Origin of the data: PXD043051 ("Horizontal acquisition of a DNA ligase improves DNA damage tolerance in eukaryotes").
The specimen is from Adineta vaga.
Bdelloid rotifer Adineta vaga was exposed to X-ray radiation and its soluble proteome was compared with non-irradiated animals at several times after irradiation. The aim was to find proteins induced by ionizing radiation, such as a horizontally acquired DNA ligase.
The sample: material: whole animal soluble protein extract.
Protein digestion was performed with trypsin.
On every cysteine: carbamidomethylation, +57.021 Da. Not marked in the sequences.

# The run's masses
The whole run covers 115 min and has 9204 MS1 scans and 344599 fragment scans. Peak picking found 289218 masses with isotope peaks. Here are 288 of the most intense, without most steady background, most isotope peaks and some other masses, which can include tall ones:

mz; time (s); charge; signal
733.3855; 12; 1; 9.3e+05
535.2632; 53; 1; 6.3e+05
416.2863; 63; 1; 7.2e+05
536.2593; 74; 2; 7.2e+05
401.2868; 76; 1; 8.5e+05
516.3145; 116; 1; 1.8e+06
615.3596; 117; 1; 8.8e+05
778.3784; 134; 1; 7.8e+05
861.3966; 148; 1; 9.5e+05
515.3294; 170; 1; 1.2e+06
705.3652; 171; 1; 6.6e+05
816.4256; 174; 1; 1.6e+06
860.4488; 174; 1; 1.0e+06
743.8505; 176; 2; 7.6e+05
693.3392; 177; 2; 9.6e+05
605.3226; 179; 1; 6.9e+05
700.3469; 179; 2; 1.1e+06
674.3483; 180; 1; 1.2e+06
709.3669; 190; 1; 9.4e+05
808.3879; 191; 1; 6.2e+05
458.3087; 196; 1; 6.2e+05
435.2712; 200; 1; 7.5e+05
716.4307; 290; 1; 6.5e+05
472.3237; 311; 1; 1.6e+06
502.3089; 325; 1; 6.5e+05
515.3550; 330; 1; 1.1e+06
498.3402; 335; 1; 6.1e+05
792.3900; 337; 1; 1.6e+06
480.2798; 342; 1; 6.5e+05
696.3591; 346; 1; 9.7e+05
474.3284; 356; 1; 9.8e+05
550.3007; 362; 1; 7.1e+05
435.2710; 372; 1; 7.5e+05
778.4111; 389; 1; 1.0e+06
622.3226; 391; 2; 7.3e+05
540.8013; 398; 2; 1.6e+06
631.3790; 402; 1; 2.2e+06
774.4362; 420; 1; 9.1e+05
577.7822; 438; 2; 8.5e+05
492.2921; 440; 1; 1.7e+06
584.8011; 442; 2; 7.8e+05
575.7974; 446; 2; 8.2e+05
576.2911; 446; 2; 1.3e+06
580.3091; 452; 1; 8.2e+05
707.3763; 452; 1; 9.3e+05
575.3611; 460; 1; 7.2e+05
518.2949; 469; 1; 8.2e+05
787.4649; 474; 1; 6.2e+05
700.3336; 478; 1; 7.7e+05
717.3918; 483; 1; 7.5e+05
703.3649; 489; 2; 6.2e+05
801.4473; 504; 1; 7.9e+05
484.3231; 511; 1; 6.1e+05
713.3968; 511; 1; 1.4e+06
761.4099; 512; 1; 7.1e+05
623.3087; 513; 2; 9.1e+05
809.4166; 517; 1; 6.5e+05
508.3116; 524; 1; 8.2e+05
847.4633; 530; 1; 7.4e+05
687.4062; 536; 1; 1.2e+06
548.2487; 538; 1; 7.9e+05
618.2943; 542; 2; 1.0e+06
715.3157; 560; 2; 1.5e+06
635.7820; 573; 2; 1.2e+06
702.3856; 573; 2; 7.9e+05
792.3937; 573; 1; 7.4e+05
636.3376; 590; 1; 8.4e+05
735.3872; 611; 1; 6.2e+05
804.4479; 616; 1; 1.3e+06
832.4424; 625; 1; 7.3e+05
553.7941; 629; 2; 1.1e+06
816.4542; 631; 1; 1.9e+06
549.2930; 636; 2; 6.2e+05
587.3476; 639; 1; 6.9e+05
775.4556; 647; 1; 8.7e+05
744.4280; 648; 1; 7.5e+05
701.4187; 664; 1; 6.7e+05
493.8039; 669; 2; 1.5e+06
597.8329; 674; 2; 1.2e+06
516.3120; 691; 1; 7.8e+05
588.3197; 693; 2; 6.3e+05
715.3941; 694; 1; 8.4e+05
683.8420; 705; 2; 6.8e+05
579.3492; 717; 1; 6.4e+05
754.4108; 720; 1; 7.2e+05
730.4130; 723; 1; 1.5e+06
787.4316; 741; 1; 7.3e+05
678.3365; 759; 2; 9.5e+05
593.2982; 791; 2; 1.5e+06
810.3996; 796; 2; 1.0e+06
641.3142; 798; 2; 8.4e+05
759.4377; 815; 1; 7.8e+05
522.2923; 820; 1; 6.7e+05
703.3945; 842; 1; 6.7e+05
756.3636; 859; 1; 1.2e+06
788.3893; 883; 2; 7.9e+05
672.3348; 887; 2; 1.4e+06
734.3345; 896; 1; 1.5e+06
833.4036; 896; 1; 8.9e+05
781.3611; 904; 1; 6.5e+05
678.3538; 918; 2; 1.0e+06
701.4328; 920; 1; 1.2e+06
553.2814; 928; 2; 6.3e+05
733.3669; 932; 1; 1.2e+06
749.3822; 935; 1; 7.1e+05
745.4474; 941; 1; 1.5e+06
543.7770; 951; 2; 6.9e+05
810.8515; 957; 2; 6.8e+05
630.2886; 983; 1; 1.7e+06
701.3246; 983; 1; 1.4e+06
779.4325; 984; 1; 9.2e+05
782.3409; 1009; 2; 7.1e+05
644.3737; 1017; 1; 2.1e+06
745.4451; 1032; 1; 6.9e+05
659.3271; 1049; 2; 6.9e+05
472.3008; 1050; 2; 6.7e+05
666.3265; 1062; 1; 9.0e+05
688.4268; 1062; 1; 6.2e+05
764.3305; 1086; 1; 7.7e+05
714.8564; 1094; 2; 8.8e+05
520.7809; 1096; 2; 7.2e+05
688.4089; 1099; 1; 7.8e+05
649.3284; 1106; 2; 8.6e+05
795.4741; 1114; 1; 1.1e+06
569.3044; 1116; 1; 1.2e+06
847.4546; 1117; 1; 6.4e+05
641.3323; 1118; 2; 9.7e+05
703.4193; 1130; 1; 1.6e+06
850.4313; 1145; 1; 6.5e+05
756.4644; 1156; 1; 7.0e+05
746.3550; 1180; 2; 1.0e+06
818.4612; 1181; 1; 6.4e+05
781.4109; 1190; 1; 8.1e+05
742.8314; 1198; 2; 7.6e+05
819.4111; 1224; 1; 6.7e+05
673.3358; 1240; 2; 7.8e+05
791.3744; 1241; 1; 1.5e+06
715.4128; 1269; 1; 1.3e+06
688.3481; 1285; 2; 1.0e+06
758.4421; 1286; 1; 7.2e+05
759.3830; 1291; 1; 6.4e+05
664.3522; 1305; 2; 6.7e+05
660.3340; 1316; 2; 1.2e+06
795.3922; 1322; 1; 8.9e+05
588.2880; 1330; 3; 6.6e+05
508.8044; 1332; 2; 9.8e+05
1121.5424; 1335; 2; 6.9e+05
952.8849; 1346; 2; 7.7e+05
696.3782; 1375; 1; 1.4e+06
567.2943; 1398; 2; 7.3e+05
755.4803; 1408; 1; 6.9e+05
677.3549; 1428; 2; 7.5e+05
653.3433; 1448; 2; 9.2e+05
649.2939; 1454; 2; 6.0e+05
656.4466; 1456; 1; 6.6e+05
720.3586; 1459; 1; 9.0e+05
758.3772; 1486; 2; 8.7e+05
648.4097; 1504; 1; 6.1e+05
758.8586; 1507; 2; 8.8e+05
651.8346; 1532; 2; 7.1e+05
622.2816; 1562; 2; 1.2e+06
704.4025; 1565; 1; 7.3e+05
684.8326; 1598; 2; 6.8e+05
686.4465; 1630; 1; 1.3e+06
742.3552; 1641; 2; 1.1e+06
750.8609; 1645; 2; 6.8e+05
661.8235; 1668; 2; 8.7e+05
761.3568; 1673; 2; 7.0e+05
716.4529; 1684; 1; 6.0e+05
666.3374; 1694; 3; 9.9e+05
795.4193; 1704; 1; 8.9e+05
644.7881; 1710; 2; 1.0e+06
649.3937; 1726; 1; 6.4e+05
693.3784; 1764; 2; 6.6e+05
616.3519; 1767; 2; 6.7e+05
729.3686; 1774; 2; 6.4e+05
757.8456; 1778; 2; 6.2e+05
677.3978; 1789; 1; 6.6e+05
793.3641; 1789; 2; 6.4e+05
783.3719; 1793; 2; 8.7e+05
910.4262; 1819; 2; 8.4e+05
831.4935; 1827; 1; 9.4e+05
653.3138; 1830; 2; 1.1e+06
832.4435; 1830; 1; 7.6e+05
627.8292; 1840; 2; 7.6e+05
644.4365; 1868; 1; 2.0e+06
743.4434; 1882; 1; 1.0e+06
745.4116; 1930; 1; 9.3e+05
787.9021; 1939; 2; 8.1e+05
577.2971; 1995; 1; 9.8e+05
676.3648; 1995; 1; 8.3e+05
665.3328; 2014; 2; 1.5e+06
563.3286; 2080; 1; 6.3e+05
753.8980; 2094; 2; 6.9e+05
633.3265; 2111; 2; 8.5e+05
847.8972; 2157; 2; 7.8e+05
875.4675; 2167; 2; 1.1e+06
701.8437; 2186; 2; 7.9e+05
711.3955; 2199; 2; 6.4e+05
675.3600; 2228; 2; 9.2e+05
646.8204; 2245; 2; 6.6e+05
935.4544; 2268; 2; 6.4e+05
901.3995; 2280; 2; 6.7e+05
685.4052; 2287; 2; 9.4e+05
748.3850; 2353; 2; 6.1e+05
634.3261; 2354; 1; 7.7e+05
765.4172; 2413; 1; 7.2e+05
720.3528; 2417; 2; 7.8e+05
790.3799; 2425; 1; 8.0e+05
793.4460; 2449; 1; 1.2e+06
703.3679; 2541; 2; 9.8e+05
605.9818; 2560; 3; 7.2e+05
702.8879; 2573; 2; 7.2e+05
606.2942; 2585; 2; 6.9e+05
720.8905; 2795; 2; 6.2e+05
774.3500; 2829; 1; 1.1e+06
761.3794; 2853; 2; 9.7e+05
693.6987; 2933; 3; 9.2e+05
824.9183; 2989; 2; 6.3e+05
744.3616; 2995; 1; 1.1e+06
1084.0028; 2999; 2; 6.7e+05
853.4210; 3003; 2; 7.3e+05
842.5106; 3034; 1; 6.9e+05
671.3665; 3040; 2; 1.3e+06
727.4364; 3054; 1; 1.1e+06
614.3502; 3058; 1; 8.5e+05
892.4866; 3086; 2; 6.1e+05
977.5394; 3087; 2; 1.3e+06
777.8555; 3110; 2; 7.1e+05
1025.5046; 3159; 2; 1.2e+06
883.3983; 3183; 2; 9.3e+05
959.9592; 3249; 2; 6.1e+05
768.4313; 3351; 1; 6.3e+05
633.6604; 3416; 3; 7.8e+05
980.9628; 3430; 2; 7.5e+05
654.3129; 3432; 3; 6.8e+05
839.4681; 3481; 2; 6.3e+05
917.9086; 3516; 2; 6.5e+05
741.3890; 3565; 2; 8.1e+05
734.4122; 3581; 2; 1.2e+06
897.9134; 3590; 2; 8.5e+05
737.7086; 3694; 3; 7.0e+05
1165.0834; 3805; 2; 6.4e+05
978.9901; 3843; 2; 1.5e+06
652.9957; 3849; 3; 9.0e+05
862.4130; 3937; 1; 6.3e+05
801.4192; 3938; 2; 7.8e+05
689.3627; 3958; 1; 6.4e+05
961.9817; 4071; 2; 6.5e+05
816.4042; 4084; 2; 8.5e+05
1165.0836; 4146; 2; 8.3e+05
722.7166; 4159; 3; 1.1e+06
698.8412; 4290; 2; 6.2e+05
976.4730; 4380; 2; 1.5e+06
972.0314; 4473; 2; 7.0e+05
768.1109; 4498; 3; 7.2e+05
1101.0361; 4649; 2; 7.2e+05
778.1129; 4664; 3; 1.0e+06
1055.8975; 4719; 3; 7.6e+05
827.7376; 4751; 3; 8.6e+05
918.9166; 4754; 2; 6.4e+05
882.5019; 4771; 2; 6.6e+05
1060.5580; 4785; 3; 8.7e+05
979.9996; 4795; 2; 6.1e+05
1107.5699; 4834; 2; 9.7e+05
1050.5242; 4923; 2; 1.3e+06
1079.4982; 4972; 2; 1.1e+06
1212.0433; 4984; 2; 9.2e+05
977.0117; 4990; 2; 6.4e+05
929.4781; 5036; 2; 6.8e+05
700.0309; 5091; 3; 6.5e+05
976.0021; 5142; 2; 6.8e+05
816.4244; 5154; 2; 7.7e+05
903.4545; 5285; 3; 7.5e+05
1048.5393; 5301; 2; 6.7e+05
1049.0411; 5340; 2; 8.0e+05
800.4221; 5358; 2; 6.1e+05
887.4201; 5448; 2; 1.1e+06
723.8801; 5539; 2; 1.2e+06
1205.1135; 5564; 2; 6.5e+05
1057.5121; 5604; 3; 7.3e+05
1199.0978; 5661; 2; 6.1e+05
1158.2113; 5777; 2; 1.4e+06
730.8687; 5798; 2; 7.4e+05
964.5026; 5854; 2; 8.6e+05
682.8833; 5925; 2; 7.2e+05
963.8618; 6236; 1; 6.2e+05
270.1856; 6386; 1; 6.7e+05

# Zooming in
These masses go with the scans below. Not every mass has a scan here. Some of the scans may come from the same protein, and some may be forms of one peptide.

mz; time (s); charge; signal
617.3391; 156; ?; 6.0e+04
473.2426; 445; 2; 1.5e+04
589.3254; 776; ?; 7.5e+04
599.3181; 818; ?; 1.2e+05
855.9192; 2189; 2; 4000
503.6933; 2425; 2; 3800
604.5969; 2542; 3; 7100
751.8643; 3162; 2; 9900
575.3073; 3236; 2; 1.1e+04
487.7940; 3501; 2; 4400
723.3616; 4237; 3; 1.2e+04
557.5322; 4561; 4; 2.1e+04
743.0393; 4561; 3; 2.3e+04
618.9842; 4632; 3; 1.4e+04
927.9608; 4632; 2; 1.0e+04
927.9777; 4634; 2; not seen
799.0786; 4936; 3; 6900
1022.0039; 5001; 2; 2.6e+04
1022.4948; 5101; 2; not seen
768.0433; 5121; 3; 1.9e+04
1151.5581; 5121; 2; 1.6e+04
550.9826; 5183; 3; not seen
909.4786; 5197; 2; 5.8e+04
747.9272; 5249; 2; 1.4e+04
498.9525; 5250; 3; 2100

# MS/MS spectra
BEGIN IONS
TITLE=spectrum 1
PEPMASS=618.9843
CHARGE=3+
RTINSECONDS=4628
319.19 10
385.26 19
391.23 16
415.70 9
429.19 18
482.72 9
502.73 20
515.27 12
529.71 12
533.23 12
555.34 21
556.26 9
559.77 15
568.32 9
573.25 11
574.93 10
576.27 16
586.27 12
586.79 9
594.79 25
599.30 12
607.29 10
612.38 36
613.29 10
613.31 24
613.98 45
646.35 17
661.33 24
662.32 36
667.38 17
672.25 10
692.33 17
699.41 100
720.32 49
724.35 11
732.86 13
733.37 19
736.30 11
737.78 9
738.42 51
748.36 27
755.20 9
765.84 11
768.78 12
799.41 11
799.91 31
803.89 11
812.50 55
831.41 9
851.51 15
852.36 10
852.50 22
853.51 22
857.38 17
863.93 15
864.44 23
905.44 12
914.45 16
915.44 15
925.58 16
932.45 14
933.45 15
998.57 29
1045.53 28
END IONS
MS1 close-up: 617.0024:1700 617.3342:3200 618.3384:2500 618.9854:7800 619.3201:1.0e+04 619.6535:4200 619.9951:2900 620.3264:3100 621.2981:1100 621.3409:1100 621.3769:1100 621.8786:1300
Peak identities: 391.23 [y3]; 667.38 [y5]; 738.42 [y6]; 851.51 [y7]; 998.57 [y8]; 568.32 [y9²⁺]; 799.41 [y13²⁺]; 863.93 [y14²⁺]; 573.25 [b5]; 720.32 [b6]; 857.38 [b7]; 429.19 [b7²⁺]; 502.73 [b8²⁺]; 594.79 [b10²⁺]; 732.86 [b12²⁺]; 586.27 [b10-NH3²⁺]; 724.35 [b12-NH3²⁺]; 692.33 [a6]; 613.31 [precursor-NH3³⁺]; 864.44 [y14²⁺ isotope]
Suggested sequence: KEEDAFHFIAYIPFK (prob. 99%)
From: ubiquitinyl hydrolase 1 (IZO911_LOCUS18883, A0A814IKJ8, Adineta steineri)

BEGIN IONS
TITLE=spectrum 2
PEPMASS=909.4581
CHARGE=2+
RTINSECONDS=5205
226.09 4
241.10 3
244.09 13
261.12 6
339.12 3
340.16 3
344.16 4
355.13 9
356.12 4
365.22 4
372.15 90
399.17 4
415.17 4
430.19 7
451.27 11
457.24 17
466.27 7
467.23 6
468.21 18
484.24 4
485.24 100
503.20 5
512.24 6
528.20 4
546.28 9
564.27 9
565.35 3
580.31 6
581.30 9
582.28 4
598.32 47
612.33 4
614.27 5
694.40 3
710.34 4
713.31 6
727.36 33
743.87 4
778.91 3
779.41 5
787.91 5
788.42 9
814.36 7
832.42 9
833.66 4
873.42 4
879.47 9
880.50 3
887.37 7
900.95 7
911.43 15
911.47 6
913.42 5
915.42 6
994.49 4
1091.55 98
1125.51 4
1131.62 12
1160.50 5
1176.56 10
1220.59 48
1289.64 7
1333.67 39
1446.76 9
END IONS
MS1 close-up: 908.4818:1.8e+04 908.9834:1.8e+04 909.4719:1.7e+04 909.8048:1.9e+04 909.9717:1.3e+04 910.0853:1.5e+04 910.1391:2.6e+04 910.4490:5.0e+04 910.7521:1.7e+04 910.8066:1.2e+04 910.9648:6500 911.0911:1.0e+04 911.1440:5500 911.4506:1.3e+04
Peak identities: 451.27 [y3]; 879.47 [y6]; 994.49 [y7]; 1091.55 [y8]; 546.28 [y8²⁺]; 1220.59 [y9]; 1333.67 [y10]; 1446.76 [y11]; 787.91 [y12²⁺]; 244.09 [b2]; 372.15 [b3]; 485.24 [b4]; 598.32 [b5]; 727.36 [b6]; 1125.51 [b9]; 778.91 [y12-H2O²⁺]; 779.41 [y12-NH3²⁺]; 226.09 [b2-H2O]; 355.13 [b3-NH3]; 467.23 [b4-H2O]; 468.21 [b4-NH3]; 580.31 [b5-H2O]; 581.30 [b5-NH3]; 710.34 [b6-NH3]; 344.16 [a3]; 457.24 [a4]; 900.95 [precursor-NH3²⁺]; 399.17 [int(PDW)]; 528.20 [int(EPDW)]
Suggested sequence: DQQIIEPDWEIYLR (prob. 99%)
From: Phospholipase B1, membrane-associated (BJG266_LOCUS44698, A0A816EZ65, Adineta steineri)

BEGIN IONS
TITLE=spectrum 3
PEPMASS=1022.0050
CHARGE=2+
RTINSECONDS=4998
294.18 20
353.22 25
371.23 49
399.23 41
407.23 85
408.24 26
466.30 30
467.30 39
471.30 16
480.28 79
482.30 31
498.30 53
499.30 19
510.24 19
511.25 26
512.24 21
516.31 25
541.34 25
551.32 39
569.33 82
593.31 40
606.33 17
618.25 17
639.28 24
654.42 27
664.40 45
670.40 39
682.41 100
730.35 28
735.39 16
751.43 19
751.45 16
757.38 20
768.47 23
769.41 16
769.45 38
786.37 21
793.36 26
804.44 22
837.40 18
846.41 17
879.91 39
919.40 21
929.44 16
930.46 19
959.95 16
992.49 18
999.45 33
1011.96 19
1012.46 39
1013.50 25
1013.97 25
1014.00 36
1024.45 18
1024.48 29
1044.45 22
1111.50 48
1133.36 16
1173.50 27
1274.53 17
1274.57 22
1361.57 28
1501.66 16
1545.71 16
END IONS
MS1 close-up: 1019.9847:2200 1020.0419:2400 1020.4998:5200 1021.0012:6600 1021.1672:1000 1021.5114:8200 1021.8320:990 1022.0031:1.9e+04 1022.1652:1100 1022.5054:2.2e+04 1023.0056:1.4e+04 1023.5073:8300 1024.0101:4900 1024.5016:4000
Peak identities: 407.23 [y3]; 593.31 [y4]; 1111.50 [y9]; 1274.53 [y10]; 1361.57 [y11]; 1545.71 [y13]; 399.23 [b4]; 498.30 [b5]; 569.33 [b6]; 682.41 [b7]; 769.45 [b8]; 480.28 [b5-H2O]; 551.32 [b6-H2O]; 664.40 [b7-H2O]; 751.43 [b8-H2O]; 371.23 [a4]; 541.34 [a6]; 654.42 [a7]; 1013.50 [precursor-NH3²⁺]; 482.30 [int(PLTVA)]; 1014.00 [precursor-NH3²⁺ isotope]
Suggested sequence: SPLTVALSYDNGMTWPYK (prob. 90%)
From: Sialidase domain-containing protein (XAT740_LOCUS7421, A0A813YV88, Adineta ricciae)

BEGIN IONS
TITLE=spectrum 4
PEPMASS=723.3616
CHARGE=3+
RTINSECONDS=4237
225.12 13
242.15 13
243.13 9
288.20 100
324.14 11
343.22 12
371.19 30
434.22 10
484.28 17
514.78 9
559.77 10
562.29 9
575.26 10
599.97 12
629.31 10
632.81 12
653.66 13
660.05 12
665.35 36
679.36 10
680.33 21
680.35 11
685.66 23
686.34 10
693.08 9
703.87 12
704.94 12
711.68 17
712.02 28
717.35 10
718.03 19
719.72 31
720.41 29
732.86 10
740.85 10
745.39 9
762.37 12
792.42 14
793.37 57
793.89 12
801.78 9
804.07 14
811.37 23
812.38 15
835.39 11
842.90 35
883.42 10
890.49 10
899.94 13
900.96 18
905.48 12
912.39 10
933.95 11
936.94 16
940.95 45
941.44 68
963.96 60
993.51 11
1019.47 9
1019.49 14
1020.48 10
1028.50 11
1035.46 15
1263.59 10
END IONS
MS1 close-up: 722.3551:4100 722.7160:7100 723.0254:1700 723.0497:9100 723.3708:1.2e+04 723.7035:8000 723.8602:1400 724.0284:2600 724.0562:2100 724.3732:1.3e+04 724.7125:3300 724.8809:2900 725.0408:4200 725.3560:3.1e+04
Peak identities: 288.20 [y2]; 680.33 [y5]; 811.37 [y6]; 1035.46 [y8]; 575.26 [y9²⁺]; 793.37 [y12²⁺]; 842.90 [y13²⁺]; 599.97 [y14³⁺]; 963.96 [y15²⁺]; 242.15 [b2]; 371.19 [b3]; 484.28 [b4]; 720.41 [b6]; 679.36 [b11²⁺]; 883.42 [b14²⁺]; 940.95 [b15²⁺]; 1019.49 [y16-NH3²⁺]; 225.12 [b2-NH3]; 717.35 [precursor-H2O³⁺]; 243.13 [int(EL)]; 941.44 [b15²⁺ isotope]
Suggested sequence: LQELVHWINSHMNYDIR (prob. 99%)
From: cysteine--tRNA ligase (EDS130_LOCUS2315, A0A813PP32, Adineta ricciae)

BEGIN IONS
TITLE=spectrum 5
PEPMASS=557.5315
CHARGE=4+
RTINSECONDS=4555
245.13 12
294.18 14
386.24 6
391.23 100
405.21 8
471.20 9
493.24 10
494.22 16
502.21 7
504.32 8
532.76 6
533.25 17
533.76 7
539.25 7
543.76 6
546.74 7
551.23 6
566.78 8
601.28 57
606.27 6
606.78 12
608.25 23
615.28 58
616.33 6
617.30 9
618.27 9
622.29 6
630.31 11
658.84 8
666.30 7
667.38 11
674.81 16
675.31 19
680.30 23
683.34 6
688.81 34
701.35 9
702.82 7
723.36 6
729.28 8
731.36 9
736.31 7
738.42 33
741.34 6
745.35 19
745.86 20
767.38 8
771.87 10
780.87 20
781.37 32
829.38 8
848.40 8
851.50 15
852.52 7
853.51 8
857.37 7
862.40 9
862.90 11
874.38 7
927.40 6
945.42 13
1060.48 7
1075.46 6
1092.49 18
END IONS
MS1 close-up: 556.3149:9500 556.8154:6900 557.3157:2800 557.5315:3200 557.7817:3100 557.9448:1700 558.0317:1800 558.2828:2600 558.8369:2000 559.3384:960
Against scan 1, this peptide measures about 372.17 Da heavier. Recurring here: that scan's y3, y5, y6 and y7. Shifted by that mass, divided by the ion's charge: that scan's b5 to 945.42 (b8 here), b6 to 1092.49 (b9 here), b7²⁺ to 615.28 (b10²⁺ here), b8²⁺ to 688.81 (b11²⁺ here), b10²⁺ to 780.87 (b13²⁺ here).
Peak identities: 294.18 [y2]; 391.23 [y3]; 504.32 [y4]; 667.38 [y5]; 738.42 [y6]; 851.50 [y7]; 630.31 [b5]; 874.38 [b7]; 945.42 [b8]; 1092.49 [b9]; 546.74 [b9²⁺]; 615.28 [b10²⁺]; 688.81 [b11²⁺]; 745.35 [b12²⁺]; 780.87 [b13²⁺]; 862.40 [b14²⁺]; 741.34 [b6-H2O]; 927.40 [b8-H2O]; 1075.46 [b9-NH3]; 606.27 [b10-H2O²⁺]; 680.30 [b11-NH3²⁺]; 771.87 [b13-H2O²⁺]; 245.13 [int(PF)]; 386.24 [int(EKK)]; 471.20 [int(DAFH)]; 745.86 [b12²⁺ isotope]; 781.37 [b13²⁺ isotope]; 862.90 [b14²⁺ isotope]
Suggested sequence: DEKKEEDAFHFIAYIPFK (prob. 99%)
From: ubiquitinyl hydrolase 1 (IZO911_LOCUS18883, A0A814IKJ8, Adineta steineri)

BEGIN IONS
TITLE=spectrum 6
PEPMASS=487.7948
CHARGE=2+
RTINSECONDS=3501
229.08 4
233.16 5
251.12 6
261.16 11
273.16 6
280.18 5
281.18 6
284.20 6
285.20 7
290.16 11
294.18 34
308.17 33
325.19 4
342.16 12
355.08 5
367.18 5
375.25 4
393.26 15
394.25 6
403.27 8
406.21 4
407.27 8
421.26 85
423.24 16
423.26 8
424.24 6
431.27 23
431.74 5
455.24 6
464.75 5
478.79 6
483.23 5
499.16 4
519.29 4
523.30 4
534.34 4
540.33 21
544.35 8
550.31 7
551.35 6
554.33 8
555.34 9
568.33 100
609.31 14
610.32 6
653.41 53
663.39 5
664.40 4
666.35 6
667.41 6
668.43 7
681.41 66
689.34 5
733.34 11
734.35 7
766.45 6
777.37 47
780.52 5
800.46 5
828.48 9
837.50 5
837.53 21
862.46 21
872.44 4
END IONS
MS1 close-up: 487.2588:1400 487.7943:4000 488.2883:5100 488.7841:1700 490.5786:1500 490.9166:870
Peak identities: 294.18 [y2]; 407.27 [y3]; 554.33 [y4]; 667.41 [y5]; 780.52 [y6]; 837.53 [y7]; 308.17 [b3]; 421.26 [b4]; 568.33 [b5]; 681.41 [b6]; 828.48 [b7]; 290.16 [b3-H2O]; 550.31 [b5-H2O]; 663.39 [b6-H2O]; 280.18 [a3]; 393.26 [a4]; 653.41 [a6]; 478.79 [precursor-H2O²⁺]; 261.16 [int(IF)]; 284.20 [int(GLI)]; 431.27 [int(GLIF)]
Suggested sequence: HGLIFLFK (prob. 99%)
From: ubiquitinyl hydrolase 1 (IZO911_LOCUS18883, A0A814IKJ8, Adineta steineri)

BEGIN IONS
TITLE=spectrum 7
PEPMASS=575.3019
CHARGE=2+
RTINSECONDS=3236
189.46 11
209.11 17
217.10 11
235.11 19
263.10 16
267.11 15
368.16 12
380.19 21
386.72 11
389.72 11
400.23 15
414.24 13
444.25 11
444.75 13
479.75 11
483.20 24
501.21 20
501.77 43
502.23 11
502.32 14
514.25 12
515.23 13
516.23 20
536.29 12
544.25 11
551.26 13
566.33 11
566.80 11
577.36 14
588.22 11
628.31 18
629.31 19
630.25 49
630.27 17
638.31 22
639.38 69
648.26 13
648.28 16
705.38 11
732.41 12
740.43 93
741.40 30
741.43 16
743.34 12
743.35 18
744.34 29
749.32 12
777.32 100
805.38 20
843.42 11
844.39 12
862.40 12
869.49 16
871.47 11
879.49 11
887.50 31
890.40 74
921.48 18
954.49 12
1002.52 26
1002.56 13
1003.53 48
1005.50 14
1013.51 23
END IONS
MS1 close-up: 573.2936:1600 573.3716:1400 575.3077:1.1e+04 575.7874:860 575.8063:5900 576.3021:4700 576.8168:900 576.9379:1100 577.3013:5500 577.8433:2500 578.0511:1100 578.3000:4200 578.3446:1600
Peak identities: 502.32 [y4]; 639.38 [y5]; 740.43 [y6]; 887.50 [y7]; 444.25 [y7²⁺]; 1002.52 [y8]; 501.77 [y8²⁺]; 263.10 [b2]; 648.28 [b5]; 777.32 [b6]; 890.40 [b7]; 869.49 [y7-H2O]; 630.27 [b5-H2O]; 235.11 [a2]; 749.32 [a6]; 862.40 [a7]; 267.11 [int(HE)]; 368.16 [int(THE)]; 380.19 [int(HEI)]; 501.21 [int(DFTH)]
Suggested sequence: FDFTHEILK (prob. 99%)
From: Uncharacterized protein (XAT740_LOCUS34865, A0A815LUC3, Adineta ricciae)

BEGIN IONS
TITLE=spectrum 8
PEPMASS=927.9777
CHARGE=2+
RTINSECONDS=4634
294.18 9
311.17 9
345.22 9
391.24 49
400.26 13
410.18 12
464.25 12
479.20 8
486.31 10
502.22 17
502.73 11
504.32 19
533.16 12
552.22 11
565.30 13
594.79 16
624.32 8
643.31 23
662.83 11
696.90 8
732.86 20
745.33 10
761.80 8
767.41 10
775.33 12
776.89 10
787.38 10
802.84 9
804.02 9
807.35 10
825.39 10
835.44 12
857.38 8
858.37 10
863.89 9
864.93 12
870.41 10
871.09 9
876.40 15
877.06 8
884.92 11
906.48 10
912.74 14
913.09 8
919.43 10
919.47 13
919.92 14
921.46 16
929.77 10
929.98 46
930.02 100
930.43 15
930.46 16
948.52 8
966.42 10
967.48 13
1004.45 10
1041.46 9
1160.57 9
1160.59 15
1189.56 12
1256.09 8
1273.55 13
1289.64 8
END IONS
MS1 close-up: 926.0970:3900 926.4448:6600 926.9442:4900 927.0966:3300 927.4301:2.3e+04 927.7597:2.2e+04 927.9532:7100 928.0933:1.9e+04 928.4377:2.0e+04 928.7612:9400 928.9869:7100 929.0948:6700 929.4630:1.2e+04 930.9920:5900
Same neutral mass as scan 1, at another charge and at about the same time. The peaks in common include that scan's b7, b8²⁺, b10²⁺, b12²⁺ and y3.
Peak identities: 294.18 [y2]; 391.24 [y3]; 504.32 [y4]; 502.22 [b4]; 857.38 [b7]; 1004.45 [b8]; 502.73 [b8²⁺]; 594.79 [b10²⁺]; 732.86 [b12²⁺]; 919.47 [precursor-NH3²⁺]
Suggested sequence: KEEDAFHFIAYIPFK (prob. 99%)
From: ubiquitinyl hydrolase 1 (IZO911_LOCUS18883, A0A814IKJ8, Adineta steineri)

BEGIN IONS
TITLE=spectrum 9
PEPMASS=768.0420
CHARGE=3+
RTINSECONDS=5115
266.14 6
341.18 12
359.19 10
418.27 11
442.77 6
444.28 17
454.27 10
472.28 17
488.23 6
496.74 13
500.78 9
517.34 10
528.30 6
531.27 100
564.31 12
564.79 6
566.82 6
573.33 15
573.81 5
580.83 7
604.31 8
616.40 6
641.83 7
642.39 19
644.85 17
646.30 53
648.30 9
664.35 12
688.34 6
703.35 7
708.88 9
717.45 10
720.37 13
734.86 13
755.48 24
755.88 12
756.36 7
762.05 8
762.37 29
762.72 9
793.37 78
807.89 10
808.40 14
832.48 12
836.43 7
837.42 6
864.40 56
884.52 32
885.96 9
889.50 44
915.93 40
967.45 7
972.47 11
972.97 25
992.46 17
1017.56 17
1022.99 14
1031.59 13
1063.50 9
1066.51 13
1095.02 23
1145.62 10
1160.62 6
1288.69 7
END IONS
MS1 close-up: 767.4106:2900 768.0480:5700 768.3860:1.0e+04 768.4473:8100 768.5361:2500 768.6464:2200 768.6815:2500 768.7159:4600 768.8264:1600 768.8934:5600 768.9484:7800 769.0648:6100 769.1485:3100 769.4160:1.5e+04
Peak identities: 531.27 [y4]; 266.14 [y4²⁺]; 646.30 [y5]; 793.37 [y6]; 864.40 [y7]; 992.46 [y8]; 496.74 [y8²⁺]; 1063.50 [y9]; 807.89 [y13²⁺]; 915.93 [y15²⁺]; 972.47 [y16²⁺]; 1022.99 [y17²⁺]; 1066.51 [y18²⁺]; 1095.02 [y19²⁺]; 359.19 [b4]; 472.28 [b5]; 688.34 [b7]; 488.23 [y8-NH3²⁺]; 341.18 [b4-H2O]; 454.27 [b5-H2O]; 444.28 [a5]; 762.05 [precursor-H2O³⁺]; 762.37 [precursor-NH3³⁺]; 808.40 [y13²⁺ isotope]
Suggested sequence: LGSTLSEFKEFAQAFDPQMR (prob. 99%)
From: a variant or close relative of ubiquitinyl hydrolase 1 (IZO911_LOCUS18883, A0A814IKJ8, Adineta steineri)

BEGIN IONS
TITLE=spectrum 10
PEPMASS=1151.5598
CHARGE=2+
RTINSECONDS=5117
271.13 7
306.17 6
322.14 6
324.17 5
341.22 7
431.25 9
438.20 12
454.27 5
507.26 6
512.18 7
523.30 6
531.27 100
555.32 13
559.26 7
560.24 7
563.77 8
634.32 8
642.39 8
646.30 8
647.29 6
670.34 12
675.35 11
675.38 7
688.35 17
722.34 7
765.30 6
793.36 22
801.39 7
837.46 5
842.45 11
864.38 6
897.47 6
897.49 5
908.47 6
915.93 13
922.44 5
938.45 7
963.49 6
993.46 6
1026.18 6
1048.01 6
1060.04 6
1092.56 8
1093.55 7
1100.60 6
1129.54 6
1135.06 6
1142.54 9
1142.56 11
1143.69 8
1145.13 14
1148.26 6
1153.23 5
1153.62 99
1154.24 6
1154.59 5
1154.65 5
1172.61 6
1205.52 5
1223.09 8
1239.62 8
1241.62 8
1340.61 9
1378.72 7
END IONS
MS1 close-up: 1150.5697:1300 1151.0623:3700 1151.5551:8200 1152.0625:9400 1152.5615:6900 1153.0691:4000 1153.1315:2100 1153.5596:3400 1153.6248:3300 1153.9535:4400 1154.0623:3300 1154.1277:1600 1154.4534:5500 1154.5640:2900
The same neutral mass as scan 9, at another charge and at about the same time. Recurring here: that scan's b7, y4, y5, y6 and y15²⁺.
Peak identities: 531.27 [y4]; 646.30 [y5]; 793.36 [y6]; 915.93 [y15²⁺]; 688.35 [b7]; 1092.56 [b10]; 1239.62 [b11]; 454.27 [b5-H2O]; 670.34 [b7-H2O]; 1142.56 [precursor-H2O²⁺]
Suggested sequence: LGSTLSEFKEFAQAFDPQMR (prob. 90%)
From: a variant or close relative of ubiquitinyl hydrolase 1 (IZO911_LOCUS18883, A0A814IKJ8, Adineta steineri)

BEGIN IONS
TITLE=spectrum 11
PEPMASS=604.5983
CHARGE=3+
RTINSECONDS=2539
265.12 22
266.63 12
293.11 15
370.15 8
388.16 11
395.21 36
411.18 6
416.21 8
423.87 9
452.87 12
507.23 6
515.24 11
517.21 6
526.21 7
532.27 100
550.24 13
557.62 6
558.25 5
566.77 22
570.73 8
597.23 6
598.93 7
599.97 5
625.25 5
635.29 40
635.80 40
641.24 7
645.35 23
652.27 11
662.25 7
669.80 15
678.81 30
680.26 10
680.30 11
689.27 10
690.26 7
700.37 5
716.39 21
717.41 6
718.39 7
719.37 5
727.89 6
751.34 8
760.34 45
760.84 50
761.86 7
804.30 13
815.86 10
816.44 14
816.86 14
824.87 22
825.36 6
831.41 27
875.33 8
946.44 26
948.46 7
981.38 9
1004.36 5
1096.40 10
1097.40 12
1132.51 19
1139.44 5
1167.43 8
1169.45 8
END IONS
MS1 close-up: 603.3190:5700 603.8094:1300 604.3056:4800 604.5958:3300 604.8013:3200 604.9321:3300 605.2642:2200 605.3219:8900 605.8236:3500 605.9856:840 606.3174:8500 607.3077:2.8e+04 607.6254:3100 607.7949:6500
Peak identities: 395.21 [y3]; 532.27 [y4]; 266.63 [y4²⁺]; 645.35 [y5]; 716.39 [y6]; 831.41 [y7]; 416.21 [y7²⁺]; 946.44 [y8]; 1132.51 [y9]; 566.77 [y9²⁺]; 635.29 [y10²⁺]; 678.81 [y11²⁺]; 452.87 [y11³⁺]; 760.34 [y12²⁺]; 824.87 [y13²⁺]; 550.24 [y13³⁺]; 293.11 [b2]; 680.26 [b5]; 981.38 [b7]; 1096.40 [b8]; 1167.43 [b9]; 515.24 [y4-NH3]; 558.25 [y9-NH3²⁺]; 669.80 [y11-H2O²⁺]; 751.34 [y12-H2O²⁺]; 815.86 [y13-H2O²⁺]; 662.25 [b5-H2O]; 265.12 [a2]; 1139.44 [a9]; 598.93 [precursor-NH3³⁺]; 370.15 [int(YSH-H2O)]; 388.16 [int(YSH)]; 411.18 [int(SHW)]; 517.21 [int(EYSH)]; 526.21 [int(SHWD)]; 635.80 [y10²⁺ isotope]; 760.84 [y12²⁺ isotope]; 1097.40 [b8 isotope]
Suggested sequence: YEYSHWDDAIHGYR (prob. 99%)
From: a variant or close relative of Uncharacterized protein (XAT740_LOCUS34865, A0A815LUC3, Adineta ricciae)

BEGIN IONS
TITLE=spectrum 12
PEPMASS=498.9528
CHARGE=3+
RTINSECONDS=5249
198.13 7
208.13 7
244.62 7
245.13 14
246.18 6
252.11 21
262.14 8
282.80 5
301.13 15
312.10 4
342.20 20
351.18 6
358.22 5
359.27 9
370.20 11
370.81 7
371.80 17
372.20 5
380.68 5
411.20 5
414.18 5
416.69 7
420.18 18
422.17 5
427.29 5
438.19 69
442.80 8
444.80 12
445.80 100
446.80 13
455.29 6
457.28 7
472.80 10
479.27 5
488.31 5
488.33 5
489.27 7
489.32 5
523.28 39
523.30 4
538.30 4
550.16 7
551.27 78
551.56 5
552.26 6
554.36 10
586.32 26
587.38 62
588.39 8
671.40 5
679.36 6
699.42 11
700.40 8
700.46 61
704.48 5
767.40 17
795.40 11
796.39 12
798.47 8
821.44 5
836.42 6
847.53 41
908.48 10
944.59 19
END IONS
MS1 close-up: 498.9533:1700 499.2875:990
Peak identities: 246.18 [y2]; 359.27 [y3]; 488.31 [y4]; 587.38 [y5]; 700.46 [y6]; 847.53 [y7]; 944.59 [y8]; 472.80 [y8²⁺]; 252.11 [b2]; 438.19 [b3]; 551.27 [b4]; 795.40 [b6]; 908.48 [b7]; 420.18 [b3-H2O]; 523.28 [a4]; 767.40 [a6]; 245.13 [int(PF)]; 301.13 [int(NW)]; 342.20 [int(IVE)]; 455.29 [int(IVEL)]; 457.28 [int(PFIV)]; 586.32 [int(PFIVE)]
Suggested sequence: HNWLPFIVELVK (prob. 99%)
From: ubiquitinyl hydrolase 1 (IZO911_LOCUS18883, A0A814IKJ8, Adineta steineri)

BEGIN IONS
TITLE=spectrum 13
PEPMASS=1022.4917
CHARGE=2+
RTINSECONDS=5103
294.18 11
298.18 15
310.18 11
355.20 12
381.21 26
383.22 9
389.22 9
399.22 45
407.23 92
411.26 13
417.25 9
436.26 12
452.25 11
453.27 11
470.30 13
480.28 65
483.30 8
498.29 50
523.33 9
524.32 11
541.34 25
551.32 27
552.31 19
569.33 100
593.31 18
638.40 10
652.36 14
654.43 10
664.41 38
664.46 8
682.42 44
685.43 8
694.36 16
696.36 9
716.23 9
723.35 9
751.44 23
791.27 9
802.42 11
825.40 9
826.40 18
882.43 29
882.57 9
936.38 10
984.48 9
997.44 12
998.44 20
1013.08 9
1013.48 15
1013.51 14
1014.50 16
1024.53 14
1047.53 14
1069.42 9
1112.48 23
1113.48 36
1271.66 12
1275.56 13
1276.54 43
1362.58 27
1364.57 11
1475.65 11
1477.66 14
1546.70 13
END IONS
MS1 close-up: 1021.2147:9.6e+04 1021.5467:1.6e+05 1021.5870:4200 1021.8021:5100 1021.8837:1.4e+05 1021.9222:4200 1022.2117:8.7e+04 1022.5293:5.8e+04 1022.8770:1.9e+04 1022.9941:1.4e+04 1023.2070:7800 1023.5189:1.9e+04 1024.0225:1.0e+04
Against scan 3, the neutral mass is about 0.97 Da heavier. Recurring here: that scan's b4, b5, b6, b7, y3 and y4. Shifted by that mass: scan 3's y9 to 1112.48, y11 to 1362.58, y13 to 1546.70.
Peak identities: 310.18 [y2]; 407.23 [y3]; 593.31 [y4]; 694.36 [y5]; 825.40 [y6]; 882.43 [y7]; 997.44 [y8]; 1112.48 [y9]; 1275.56 [y10]; 1362.58 [y11]; 1475.65 [y12]; 1546.70 [y13]; 298.18 [b3]; 399.22 [b4]; 498.29 [b5]; 569.33 [b6]; 682.42 [b7]; 1047.53 [b10]; 389.22 [y3-H2O]; 381.21 [b4-H2O]; 480.28 [b5-H2O]; 551.32 [b6-H2O]; 664.41 [b7-H2O]; 751.44 [b8-H2O]; 470.30 [a5]; 541.34 [a6]; 1013.48 [precursor-H2O²⁺]; 411.26 [int(PLTV)]
Suggested sequence: SPLTVALSYDN(+0.98)GMTWPYK (prob. 99%)
From: Sialidase domain-containing protein (XAT740_LOCUS7421, A0A813YV88, Adineta ricciae)

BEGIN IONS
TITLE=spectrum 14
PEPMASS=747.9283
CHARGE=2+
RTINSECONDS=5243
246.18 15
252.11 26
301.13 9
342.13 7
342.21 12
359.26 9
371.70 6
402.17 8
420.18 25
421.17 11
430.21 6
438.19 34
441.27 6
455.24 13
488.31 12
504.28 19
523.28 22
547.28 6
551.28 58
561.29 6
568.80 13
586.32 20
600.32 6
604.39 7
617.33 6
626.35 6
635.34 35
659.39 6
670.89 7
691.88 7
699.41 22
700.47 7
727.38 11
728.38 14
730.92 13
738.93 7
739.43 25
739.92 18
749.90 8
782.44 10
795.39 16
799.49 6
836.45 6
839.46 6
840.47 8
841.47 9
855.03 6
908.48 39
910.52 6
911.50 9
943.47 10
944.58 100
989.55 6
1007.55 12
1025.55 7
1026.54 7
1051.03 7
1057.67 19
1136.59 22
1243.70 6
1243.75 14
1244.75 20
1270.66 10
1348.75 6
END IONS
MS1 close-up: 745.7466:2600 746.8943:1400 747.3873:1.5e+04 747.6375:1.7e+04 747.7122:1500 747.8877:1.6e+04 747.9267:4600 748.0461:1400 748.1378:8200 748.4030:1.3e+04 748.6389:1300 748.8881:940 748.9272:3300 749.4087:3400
The same neutral mass as scan 12, in a different charge state and at about the same time. The peaks in common include that scan's b4, b6, b7, y2, y3, y4, y6 and y8.
Peak identities: 246.18 [y2]; 359.26 [y3]; 488.31 [y4]; 700.47 [y6]; 944.58 [y8]; 1057.67 [y9]; 1243.75 [y10]; 252.11 [b2]; 438.19 [b3]; 551.28 [b4]; 795.39 [b6]; 908.48 [b7]; 1007.55 [b8]; 504.28 [b8²⁺]; 1136.59 [b9]; 568.80 [b9²⁺]; 1348.75 [b11]; 670.89 [y11-NH3²⁺]; 420.18 [b3-H2O]; 989.55 [b8-H2O]; 523.28 [a4]; 738.93 [precursor-H2O²⁺]; 739.43 [precursor-NH3²⁺]; 301.13 [int(NW)]; 441.27 [int(VELV)]; 586.32 [int(PFIVE)]; 699.41 [int(PFIVEL)]; 1244.75 [y10 isotope]
Suggested sequence: HNWLPFIVELVK (prob. 99%)
From: ubiquitinyl hydrolase 1 (IZO911_LOCUS18883, A0A814IKJ8, Adineta steineri)

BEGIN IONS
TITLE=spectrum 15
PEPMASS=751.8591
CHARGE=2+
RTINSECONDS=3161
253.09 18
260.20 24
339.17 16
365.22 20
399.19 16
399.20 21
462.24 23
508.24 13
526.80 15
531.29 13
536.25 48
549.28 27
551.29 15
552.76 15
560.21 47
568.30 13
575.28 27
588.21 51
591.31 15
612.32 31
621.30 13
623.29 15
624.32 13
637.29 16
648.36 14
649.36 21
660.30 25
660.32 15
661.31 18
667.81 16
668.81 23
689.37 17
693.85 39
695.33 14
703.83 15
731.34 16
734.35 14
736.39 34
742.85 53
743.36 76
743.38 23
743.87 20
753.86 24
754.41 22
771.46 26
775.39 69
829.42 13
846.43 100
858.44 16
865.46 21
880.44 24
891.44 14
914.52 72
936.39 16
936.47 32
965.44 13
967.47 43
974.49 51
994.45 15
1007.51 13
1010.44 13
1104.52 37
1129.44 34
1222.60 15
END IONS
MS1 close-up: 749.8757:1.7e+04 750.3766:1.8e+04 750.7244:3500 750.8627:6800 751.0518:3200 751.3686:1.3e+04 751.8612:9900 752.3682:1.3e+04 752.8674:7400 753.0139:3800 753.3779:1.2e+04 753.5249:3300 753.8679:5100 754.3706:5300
Peak identities: none made
Suggested sequence: unidentified

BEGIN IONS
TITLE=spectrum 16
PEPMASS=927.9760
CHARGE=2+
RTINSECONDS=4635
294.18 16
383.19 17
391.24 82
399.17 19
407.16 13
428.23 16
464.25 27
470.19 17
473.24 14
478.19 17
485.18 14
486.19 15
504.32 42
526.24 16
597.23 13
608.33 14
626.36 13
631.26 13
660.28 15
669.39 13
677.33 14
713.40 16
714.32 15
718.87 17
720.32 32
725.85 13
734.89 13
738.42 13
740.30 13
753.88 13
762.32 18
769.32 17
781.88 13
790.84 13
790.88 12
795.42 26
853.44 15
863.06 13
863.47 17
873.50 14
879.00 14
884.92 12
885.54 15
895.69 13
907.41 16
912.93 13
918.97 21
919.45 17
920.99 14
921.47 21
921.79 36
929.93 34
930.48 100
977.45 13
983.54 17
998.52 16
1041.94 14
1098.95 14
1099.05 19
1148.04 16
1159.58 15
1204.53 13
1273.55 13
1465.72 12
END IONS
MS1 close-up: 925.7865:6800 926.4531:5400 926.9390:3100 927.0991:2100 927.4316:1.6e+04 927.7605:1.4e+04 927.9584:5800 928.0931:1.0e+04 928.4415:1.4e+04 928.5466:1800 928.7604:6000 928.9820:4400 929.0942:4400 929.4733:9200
Same precursor as scan 8 and at about the same time. The peaks in common include scan 8's y2, y3 and y4.
Peak identities: 294.18 [y2]; 391.24 [y3]; 504.32 [y4]; 738.42 [y6]; 734.89 [y12²⁺]; 720.32 [b6]; 485.18 [b4-NH3]; 918.97 [precursor-H2O²⁺]
Suggested sequence: KEEDAFHFIAYIPFK (prob. 90%)
From: ubiquitinyl hydrolase 1 (IZO911_LOCUS18883, A0A814IKJ8, Adineta steineri)

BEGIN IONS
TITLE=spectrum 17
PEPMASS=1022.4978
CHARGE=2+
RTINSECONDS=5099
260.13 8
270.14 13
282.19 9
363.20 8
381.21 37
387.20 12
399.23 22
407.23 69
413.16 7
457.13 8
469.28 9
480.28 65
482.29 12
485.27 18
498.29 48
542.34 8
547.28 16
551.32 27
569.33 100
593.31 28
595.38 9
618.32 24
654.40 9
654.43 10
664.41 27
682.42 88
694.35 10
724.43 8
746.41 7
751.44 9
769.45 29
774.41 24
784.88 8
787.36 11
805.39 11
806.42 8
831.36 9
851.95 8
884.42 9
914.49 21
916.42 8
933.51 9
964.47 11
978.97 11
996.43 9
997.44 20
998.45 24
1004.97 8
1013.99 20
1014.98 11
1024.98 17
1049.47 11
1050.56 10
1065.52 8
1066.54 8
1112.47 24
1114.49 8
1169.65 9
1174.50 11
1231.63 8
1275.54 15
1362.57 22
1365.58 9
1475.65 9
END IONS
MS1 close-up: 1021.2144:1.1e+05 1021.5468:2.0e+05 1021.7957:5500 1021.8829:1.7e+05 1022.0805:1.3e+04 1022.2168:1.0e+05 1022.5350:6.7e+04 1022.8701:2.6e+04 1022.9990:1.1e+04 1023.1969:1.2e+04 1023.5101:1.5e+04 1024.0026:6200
The same precursor as scan 13 and at about the same time. Recurring here: that scan's y3, y4, y5, y8, y9, y10, y11 and y12.
Peak identities: 407.23 [y3]; 593.31 [y4]; 694.35 [y5]; 997.44 [y8]; 1112.47 [y9]; 1275.54 [y10]; 1362.57 [y11]; 1475.65 [y12]; 978.97 [y17²⁺]; 399.23 [b4]; 498.29 [b5]; 569.33 [b6]; 682.42 [b7]; 769.45 [b8]; 381.21 [b4-H2O]; 480.28 [b5-H2O]; 551.32 [b6-H2O]; 664.41 [b7-H2O]; 751.44 [b8-H2O]; 914.49 [b9-H2O]; 1013.99 [precursor-NH3²⁺]; 595.38 [int(PLTVAL)]; 998.45 [y8 isotope]
Suggested sequence: SPLTVALSYDN(+0.98)GMTWPYK (prob. 95%)
From: Sialidase domain-containing protein (XAT740_LOCUS7421, A0A813YV88, Adineta ricciae)

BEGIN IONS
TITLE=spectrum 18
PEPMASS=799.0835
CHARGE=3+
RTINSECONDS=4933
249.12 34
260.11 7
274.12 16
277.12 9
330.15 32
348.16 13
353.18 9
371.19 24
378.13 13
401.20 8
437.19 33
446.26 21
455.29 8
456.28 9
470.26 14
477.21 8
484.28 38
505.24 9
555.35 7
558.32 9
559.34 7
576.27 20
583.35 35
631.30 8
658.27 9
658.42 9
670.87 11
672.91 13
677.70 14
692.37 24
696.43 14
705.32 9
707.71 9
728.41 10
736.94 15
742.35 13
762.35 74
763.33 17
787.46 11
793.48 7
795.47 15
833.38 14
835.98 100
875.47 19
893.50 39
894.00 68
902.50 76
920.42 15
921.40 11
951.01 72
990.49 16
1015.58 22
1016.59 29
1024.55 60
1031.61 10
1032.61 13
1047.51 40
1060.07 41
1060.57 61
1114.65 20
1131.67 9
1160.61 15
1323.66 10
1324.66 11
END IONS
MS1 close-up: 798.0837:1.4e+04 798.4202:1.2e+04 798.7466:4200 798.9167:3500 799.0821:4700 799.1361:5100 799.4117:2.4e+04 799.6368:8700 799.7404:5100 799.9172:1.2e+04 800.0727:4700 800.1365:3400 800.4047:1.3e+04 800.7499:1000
Peak identities: 446.26 [y4]; 559.34 [y5]; 658.42 [y6]; 795.47 [y7]; 1031.61 [y9]; 672.91 [y12²⁺]; 736.94 [y13²⁺]; 787.46 [y14²⁺]; 835.98 [y15²⁺]; 893.50 [y16²⁺]; 951.01 [y17²⁺]; 1024.55 [y18²⁺]; 1060.07 [y19²⁺]; 277.12 [b2]; 348.16 [b3]; 728.41 [y13-NH3²⁺]; 330.15 [b3-H2O]; 477.21 [b4-H2O]; 742.35 [b13-H2O²⁺]; 249.12 [a2]; 894.00 [y16²⁺ isotope]; 1032.61 [y9 isotope]; 1060.57 [y19²⁺ isotope]
Suggested sequence: Q(+0.98)FAFDDPTQTLVHVHVLDIAK (prob. 90%)
From: Uncharacterized protein (XAT740_LOCUS34865, A0A815LUC3, Adineta ricciae)

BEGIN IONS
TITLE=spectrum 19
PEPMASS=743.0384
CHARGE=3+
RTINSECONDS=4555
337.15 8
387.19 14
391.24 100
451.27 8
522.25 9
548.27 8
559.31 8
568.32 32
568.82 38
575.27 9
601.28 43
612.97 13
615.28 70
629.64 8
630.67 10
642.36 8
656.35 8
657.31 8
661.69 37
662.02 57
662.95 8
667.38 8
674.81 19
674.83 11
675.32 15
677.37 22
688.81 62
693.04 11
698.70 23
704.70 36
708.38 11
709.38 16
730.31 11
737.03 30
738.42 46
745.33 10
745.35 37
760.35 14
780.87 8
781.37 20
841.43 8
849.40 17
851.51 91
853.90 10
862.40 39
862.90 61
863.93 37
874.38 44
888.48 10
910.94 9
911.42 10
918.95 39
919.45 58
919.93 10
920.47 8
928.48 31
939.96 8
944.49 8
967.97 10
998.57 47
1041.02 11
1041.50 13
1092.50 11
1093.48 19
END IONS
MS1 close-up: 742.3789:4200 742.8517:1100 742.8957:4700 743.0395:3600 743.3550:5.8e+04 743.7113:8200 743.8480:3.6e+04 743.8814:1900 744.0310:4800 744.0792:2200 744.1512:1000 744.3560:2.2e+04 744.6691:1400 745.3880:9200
Same neutral mass as scan 5, at another charge and at about the same time. The peaks in common include scan 5's b11²⁺, b12²⁺, b13²⁺, b14²⁺, y3, y5, y6 and y7.
Peak identities: 391.24 [y3]; 667.38 [y5]; 738.42 [y6]; 851.51 [y7]; 998.57 [y8]; 568.32 [y9²⁺]; 677.37 [y11²⁺]; 863.93 [y14²⁺]; 661.69 [y16³⁺]; 704.70 [y17³⁺]; 874.38 [b7]; 615.28 [b10²⁺]; 688.81 [b11²⁺]; 745.35 [b12²⁺]; 780.87 [b13²⁺]; 862.40 [b14²⁺]; 918.95 [b15²⁺]; 919.45 [y15-NH3²⁺]; 853.90 [b14-NH3²⁺]; 737.03 [precursor-H2O³⁺]; 387.19 [int(KEE)]; 568.82 [y9²⁺ isotope]; 662.02 [y16³⁺ isotope]; 862.90 [b14²⁺ isotope]
Suggested sequence: DEKKEEDAFHFIAYIPFK (prob. 99%)
From: ubiquitinyl hydrolase 1 (IZO911_LOCUS18883, A0A814IKJ8, Adineta steineri)

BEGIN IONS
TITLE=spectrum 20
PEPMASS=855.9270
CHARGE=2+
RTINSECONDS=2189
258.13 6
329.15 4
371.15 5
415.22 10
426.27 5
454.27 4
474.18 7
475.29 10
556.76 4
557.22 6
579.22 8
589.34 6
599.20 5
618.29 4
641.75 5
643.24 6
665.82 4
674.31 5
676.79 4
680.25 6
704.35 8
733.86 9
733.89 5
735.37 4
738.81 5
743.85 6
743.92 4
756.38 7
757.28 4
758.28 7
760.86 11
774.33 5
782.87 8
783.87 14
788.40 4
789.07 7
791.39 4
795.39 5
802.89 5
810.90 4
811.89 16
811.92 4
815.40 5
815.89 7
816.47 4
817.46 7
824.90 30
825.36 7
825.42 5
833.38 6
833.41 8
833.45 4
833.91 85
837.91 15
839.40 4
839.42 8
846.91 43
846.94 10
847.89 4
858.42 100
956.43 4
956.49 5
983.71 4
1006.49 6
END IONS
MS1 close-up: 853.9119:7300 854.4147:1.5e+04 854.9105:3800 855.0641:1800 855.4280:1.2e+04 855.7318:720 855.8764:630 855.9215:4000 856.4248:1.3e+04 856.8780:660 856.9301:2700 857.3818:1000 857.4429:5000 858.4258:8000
Peak identities: none made
Suggested sequence: unassigned

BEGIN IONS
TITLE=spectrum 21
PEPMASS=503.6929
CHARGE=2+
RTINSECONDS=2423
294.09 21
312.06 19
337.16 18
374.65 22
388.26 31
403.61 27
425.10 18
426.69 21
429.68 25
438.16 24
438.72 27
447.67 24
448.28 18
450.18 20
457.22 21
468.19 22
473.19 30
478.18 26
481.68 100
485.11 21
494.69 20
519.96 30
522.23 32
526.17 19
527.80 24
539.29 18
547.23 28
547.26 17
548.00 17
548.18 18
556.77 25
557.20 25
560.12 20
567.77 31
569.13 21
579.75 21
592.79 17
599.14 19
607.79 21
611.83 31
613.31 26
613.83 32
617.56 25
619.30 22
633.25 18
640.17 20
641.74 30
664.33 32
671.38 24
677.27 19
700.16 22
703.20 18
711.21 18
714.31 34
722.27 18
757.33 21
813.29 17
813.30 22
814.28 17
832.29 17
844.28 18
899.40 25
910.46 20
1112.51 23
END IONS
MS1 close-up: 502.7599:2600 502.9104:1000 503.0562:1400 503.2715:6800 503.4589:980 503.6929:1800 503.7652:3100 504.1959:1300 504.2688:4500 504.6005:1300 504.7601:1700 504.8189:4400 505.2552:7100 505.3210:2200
Peak identities: none made
Suggested sequence: unassigned

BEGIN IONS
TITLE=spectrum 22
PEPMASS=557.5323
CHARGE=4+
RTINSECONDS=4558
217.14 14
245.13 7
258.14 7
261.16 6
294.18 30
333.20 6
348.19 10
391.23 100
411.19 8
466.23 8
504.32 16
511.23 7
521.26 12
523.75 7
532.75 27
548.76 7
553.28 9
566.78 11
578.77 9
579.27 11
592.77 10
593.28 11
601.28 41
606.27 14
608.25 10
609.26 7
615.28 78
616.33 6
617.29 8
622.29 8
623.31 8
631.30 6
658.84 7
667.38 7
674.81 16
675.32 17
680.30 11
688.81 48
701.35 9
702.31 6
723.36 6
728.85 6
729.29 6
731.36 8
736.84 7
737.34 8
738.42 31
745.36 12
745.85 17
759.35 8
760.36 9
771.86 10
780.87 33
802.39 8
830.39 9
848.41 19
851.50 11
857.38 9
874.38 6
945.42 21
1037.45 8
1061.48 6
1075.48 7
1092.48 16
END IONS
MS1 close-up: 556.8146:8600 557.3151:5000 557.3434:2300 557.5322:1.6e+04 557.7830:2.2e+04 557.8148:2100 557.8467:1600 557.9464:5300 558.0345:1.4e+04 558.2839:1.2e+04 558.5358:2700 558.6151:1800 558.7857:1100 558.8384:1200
Same precursor as scan 5 and at about the same time. Shared peaks include that scan's b12²⁺, b13²⁺, y2, y3, y4, y5, y6 and y7.
Peak identities: 294.18 [y2]; 391.23 [y3]; 504.32 [y4]; 667.38 [y5]; 738.42 [y6]; 851.50 [y7]; 759.35 [b6]; 874.38 [b7]; 945.42 [b8]; 1092.48 [b9]; 615.28 [b10²⁺]; 688.81 [b11²⁺]; 745.36 [b12²⁺]; 780.87 [b13²⁺]; 1075.48 [b9-NH3]; 606.27 [b10-H2O²⁺]; 680.30 [b11-NH3²⁺]; 736.84 [b12-NH3²⁺]; 771.86 [b13-H2O²⁺]; 731.36 [a6]; 553.28 [precursor-NH3⁴⁺]; 217.14 [int(PF-CO)]; 245.13 [int(PF)]; 258.14 [int(EK)]; 261.16 [int(FI)]; 348.19 [int(IAY)]; 737.34 [b12-NH3²⁺ isotope]; 745.85 [b12²⁺ isotope]
Suggested sequence: DEKKEEDAFHFIAYIPFK (prob. 99%)
From: ubiquitinyl hydrolase 1 (IZO911_LOCUS18883, A0A814IKJ8, Adineta steineri)

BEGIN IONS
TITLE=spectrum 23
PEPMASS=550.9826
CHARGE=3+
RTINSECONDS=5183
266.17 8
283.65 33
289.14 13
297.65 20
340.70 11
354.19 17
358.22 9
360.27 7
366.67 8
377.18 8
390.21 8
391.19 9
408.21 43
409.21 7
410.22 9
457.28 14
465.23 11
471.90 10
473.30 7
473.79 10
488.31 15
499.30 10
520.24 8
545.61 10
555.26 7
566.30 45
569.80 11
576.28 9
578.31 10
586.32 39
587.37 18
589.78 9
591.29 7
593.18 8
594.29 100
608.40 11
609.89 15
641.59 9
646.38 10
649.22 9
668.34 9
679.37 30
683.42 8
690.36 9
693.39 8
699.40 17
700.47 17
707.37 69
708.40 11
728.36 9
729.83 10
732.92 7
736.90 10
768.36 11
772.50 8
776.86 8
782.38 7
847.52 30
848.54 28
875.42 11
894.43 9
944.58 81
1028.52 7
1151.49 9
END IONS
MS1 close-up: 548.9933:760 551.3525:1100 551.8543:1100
Relative to scan 14, this peptide measures about 156.08 Da heavier. Shared peaks include scan 14's y4, y6 and y8. Moved by the same mass: that scan's b3 to 594.29 (b4 here), b4 to 707.37 (b5 here).
Peak identities: 488.31 [y4]; 587.37 [y5]; 700.47 [y6]; 847.52 [y7]; 944.58 [y8]; 408.21 [b3]; 594.29 [b4]; 297.65 [b4²⁺]; 707.37 [b5]; 354.19 [b5²⁺]; 391.19 [b3-NH3]; 576.28 [b4-H2O]; 289.14 [b4-NH3²⁺]; 690.36 [b5-NH3]; 266.17 [a2]; 566.30 [a4]; 679.37 [a5]; 457.28 [int(PFIV)]; 586.32 [int(PFIVE)]
Suggested sequence: RHNWLPFIVELVK (prob. 90%)
From: ubiquitinyl hydrolase 1 (IZO911_LOCUS18883, A0A814IKJ8, Adineta steineri)

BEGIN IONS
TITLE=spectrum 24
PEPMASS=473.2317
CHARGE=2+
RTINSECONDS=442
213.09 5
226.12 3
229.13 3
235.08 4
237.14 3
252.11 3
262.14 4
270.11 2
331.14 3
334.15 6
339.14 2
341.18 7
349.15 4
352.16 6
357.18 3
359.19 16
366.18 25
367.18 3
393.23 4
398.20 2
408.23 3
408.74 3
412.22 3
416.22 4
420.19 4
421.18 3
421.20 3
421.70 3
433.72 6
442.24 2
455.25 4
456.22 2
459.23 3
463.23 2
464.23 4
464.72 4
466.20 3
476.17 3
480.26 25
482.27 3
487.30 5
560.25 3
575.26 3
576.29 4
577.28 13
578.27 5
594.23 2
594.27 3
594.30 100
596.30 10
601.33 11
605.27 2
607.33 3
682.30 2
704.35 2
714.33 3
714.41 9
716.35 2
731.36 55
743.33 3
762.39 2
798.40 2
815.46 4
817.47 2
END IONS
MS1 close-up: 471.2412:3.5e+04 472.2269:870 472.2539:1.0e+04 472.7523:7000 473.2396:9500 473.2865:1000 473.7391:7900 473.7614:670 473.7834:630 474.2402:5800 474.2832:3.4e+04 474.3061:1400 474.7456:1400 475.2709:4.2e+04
Peak identities: 393.23 [y3]; 480.26 [y4]; 594.30 [y5]; 731.36 [y6]; 366.18 [y6²⁺]; 352.16 [b3]; 466.20 [b4]; 229.13 [y2-NH3]; 463.23 [y4-NH3]; 576.29 [y5-H2O]; 714.33 [y6-NH3]; 357.18 [y6-H2O²⁺]; 334.15 [b3-H2O]; 682.30 [b6-H2O]; 464.23 [precursor-H2O²⁺]; 464.72 [precursor-NH3²⁺]; 237.14 [int(VH)]; 252.11 [int(HN)]; 331.14 [int(NSF-H2O)]; 339.14 [int(HNS)]; 349.15 [int(NSF)]; 420.19 [int(NSFA)]
Suggested sequence: DVHNSFAR (prob. 95%)
From: ubiquitinyl hydrolase 1 (IZO911_LOCUS18883, A0A814IKJ8, Adineta steineri)

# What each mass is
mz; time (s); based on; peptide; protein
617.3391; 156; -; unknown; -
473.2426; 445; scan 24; DVHNSFAR; ubiquitinyl hydrolase 1 (A0A814IKJ8)
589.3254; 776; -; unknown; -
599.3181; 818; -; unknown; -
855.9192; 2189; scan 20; unknown; -
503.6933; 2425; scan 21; unknown; -
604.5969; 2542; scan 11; YEYSHWDDAIHGYR; a variant or close relative of Uncharacterized protein (A0A815LUC3)
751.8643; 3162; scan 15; unknown; -
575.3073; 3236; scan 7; FDFTHEILK; Uncharacterized protein (A0A815LUC3)
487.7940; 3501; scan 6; HGLIFLFK; ubiquitinyl hydrolase 1 (A0A814IKJ8)
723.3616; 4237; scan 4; LQELVHWINSHMNYDIR; cysteine--tRNA ligase (A0A813PP32)
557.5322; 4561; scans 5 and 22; DEKKEEDAFHFIAYIPFK; ubiquitinyl hydrolase 1 (A0A814IKJ8)
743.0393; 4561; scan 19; DEKKEEDAFHFIAYIPFK; ubiquitinyl hydrolase 1 (A0A814IKJ8)
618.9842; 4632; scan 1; KEEDAFHFIAYIPFK; ubiquitinyl hydrolase 1 (A0A814IKJ8)
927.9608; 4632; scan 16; KEEDAFHFIAYIPFK; ubiquitinyl hydrolase 1 (A0A814IKJ8)
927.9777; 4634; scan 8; KEEDAFHFIAYIPFK; ubiquitinyl hydrolase 1 (A0A814IKJ8)
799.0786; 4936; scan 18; Q(+0.98)FAFDDPTQTLVHVHVLDIAK; Uncharacterized protein (A0A815LUC3)
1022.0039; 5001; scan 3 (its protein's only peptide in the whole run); SPLTVALSYDNGMTWPYK; Sialidase domain-containing protein (A0A813YV88) (rests on one peptide)
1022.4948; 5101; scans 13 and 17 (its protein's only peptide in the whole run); SPLTVALSYDN(+0.98)GMTWPYK; Sialidase domain-containing protein (A0A813YV88) (rests on one peptide)
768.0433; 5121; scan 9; LGSTLSEFKEFAQAFDPQMR; a variant or close relative of ubiquitinyl hydrolase 1 (A0A814IKJ8)
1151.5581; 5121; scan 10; LGSTLSEFKEFAQAFDPQMR; a variant or close relative of ubiquitinyl hydrolase 1 (A0A814IKJ8)
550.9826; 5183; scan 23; RHNWLPFIVELVK; ubiquitinyl hydrolase 1 (A0A814IKJ8)
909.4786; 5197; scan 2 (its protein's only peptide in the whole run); DQQIIEPDWEIYLR; Phospholipase B1, membrane-associated (A0A816EZ65) (rests on one peptide)
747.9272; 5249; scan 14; HNWLPFIVELVK; ubiquitinyl hydrolase 1 (A0A814IKJ8)
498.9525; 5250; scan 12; HNWLPFIVELVK; ubiquitinyl hydrolase 1 (A0A814IKJ8)

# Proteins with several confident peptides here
- Scans 1, 5, 6, 8, 9, 10, 12, 14, 16, 19, 22, 23 and 24: 7 peptides of ubiquitinyl hydrolase 1 (IZO911_LOCUS18883, A0A814IKJ8, Adineta steineri) or of its close relatives.
- Scans 7, 11 and 18: 3 peptides of Uncharacterized protein (XAT740_LOCUS34865, A0A815LUC3, Adineta ricciae) or of its close relatives.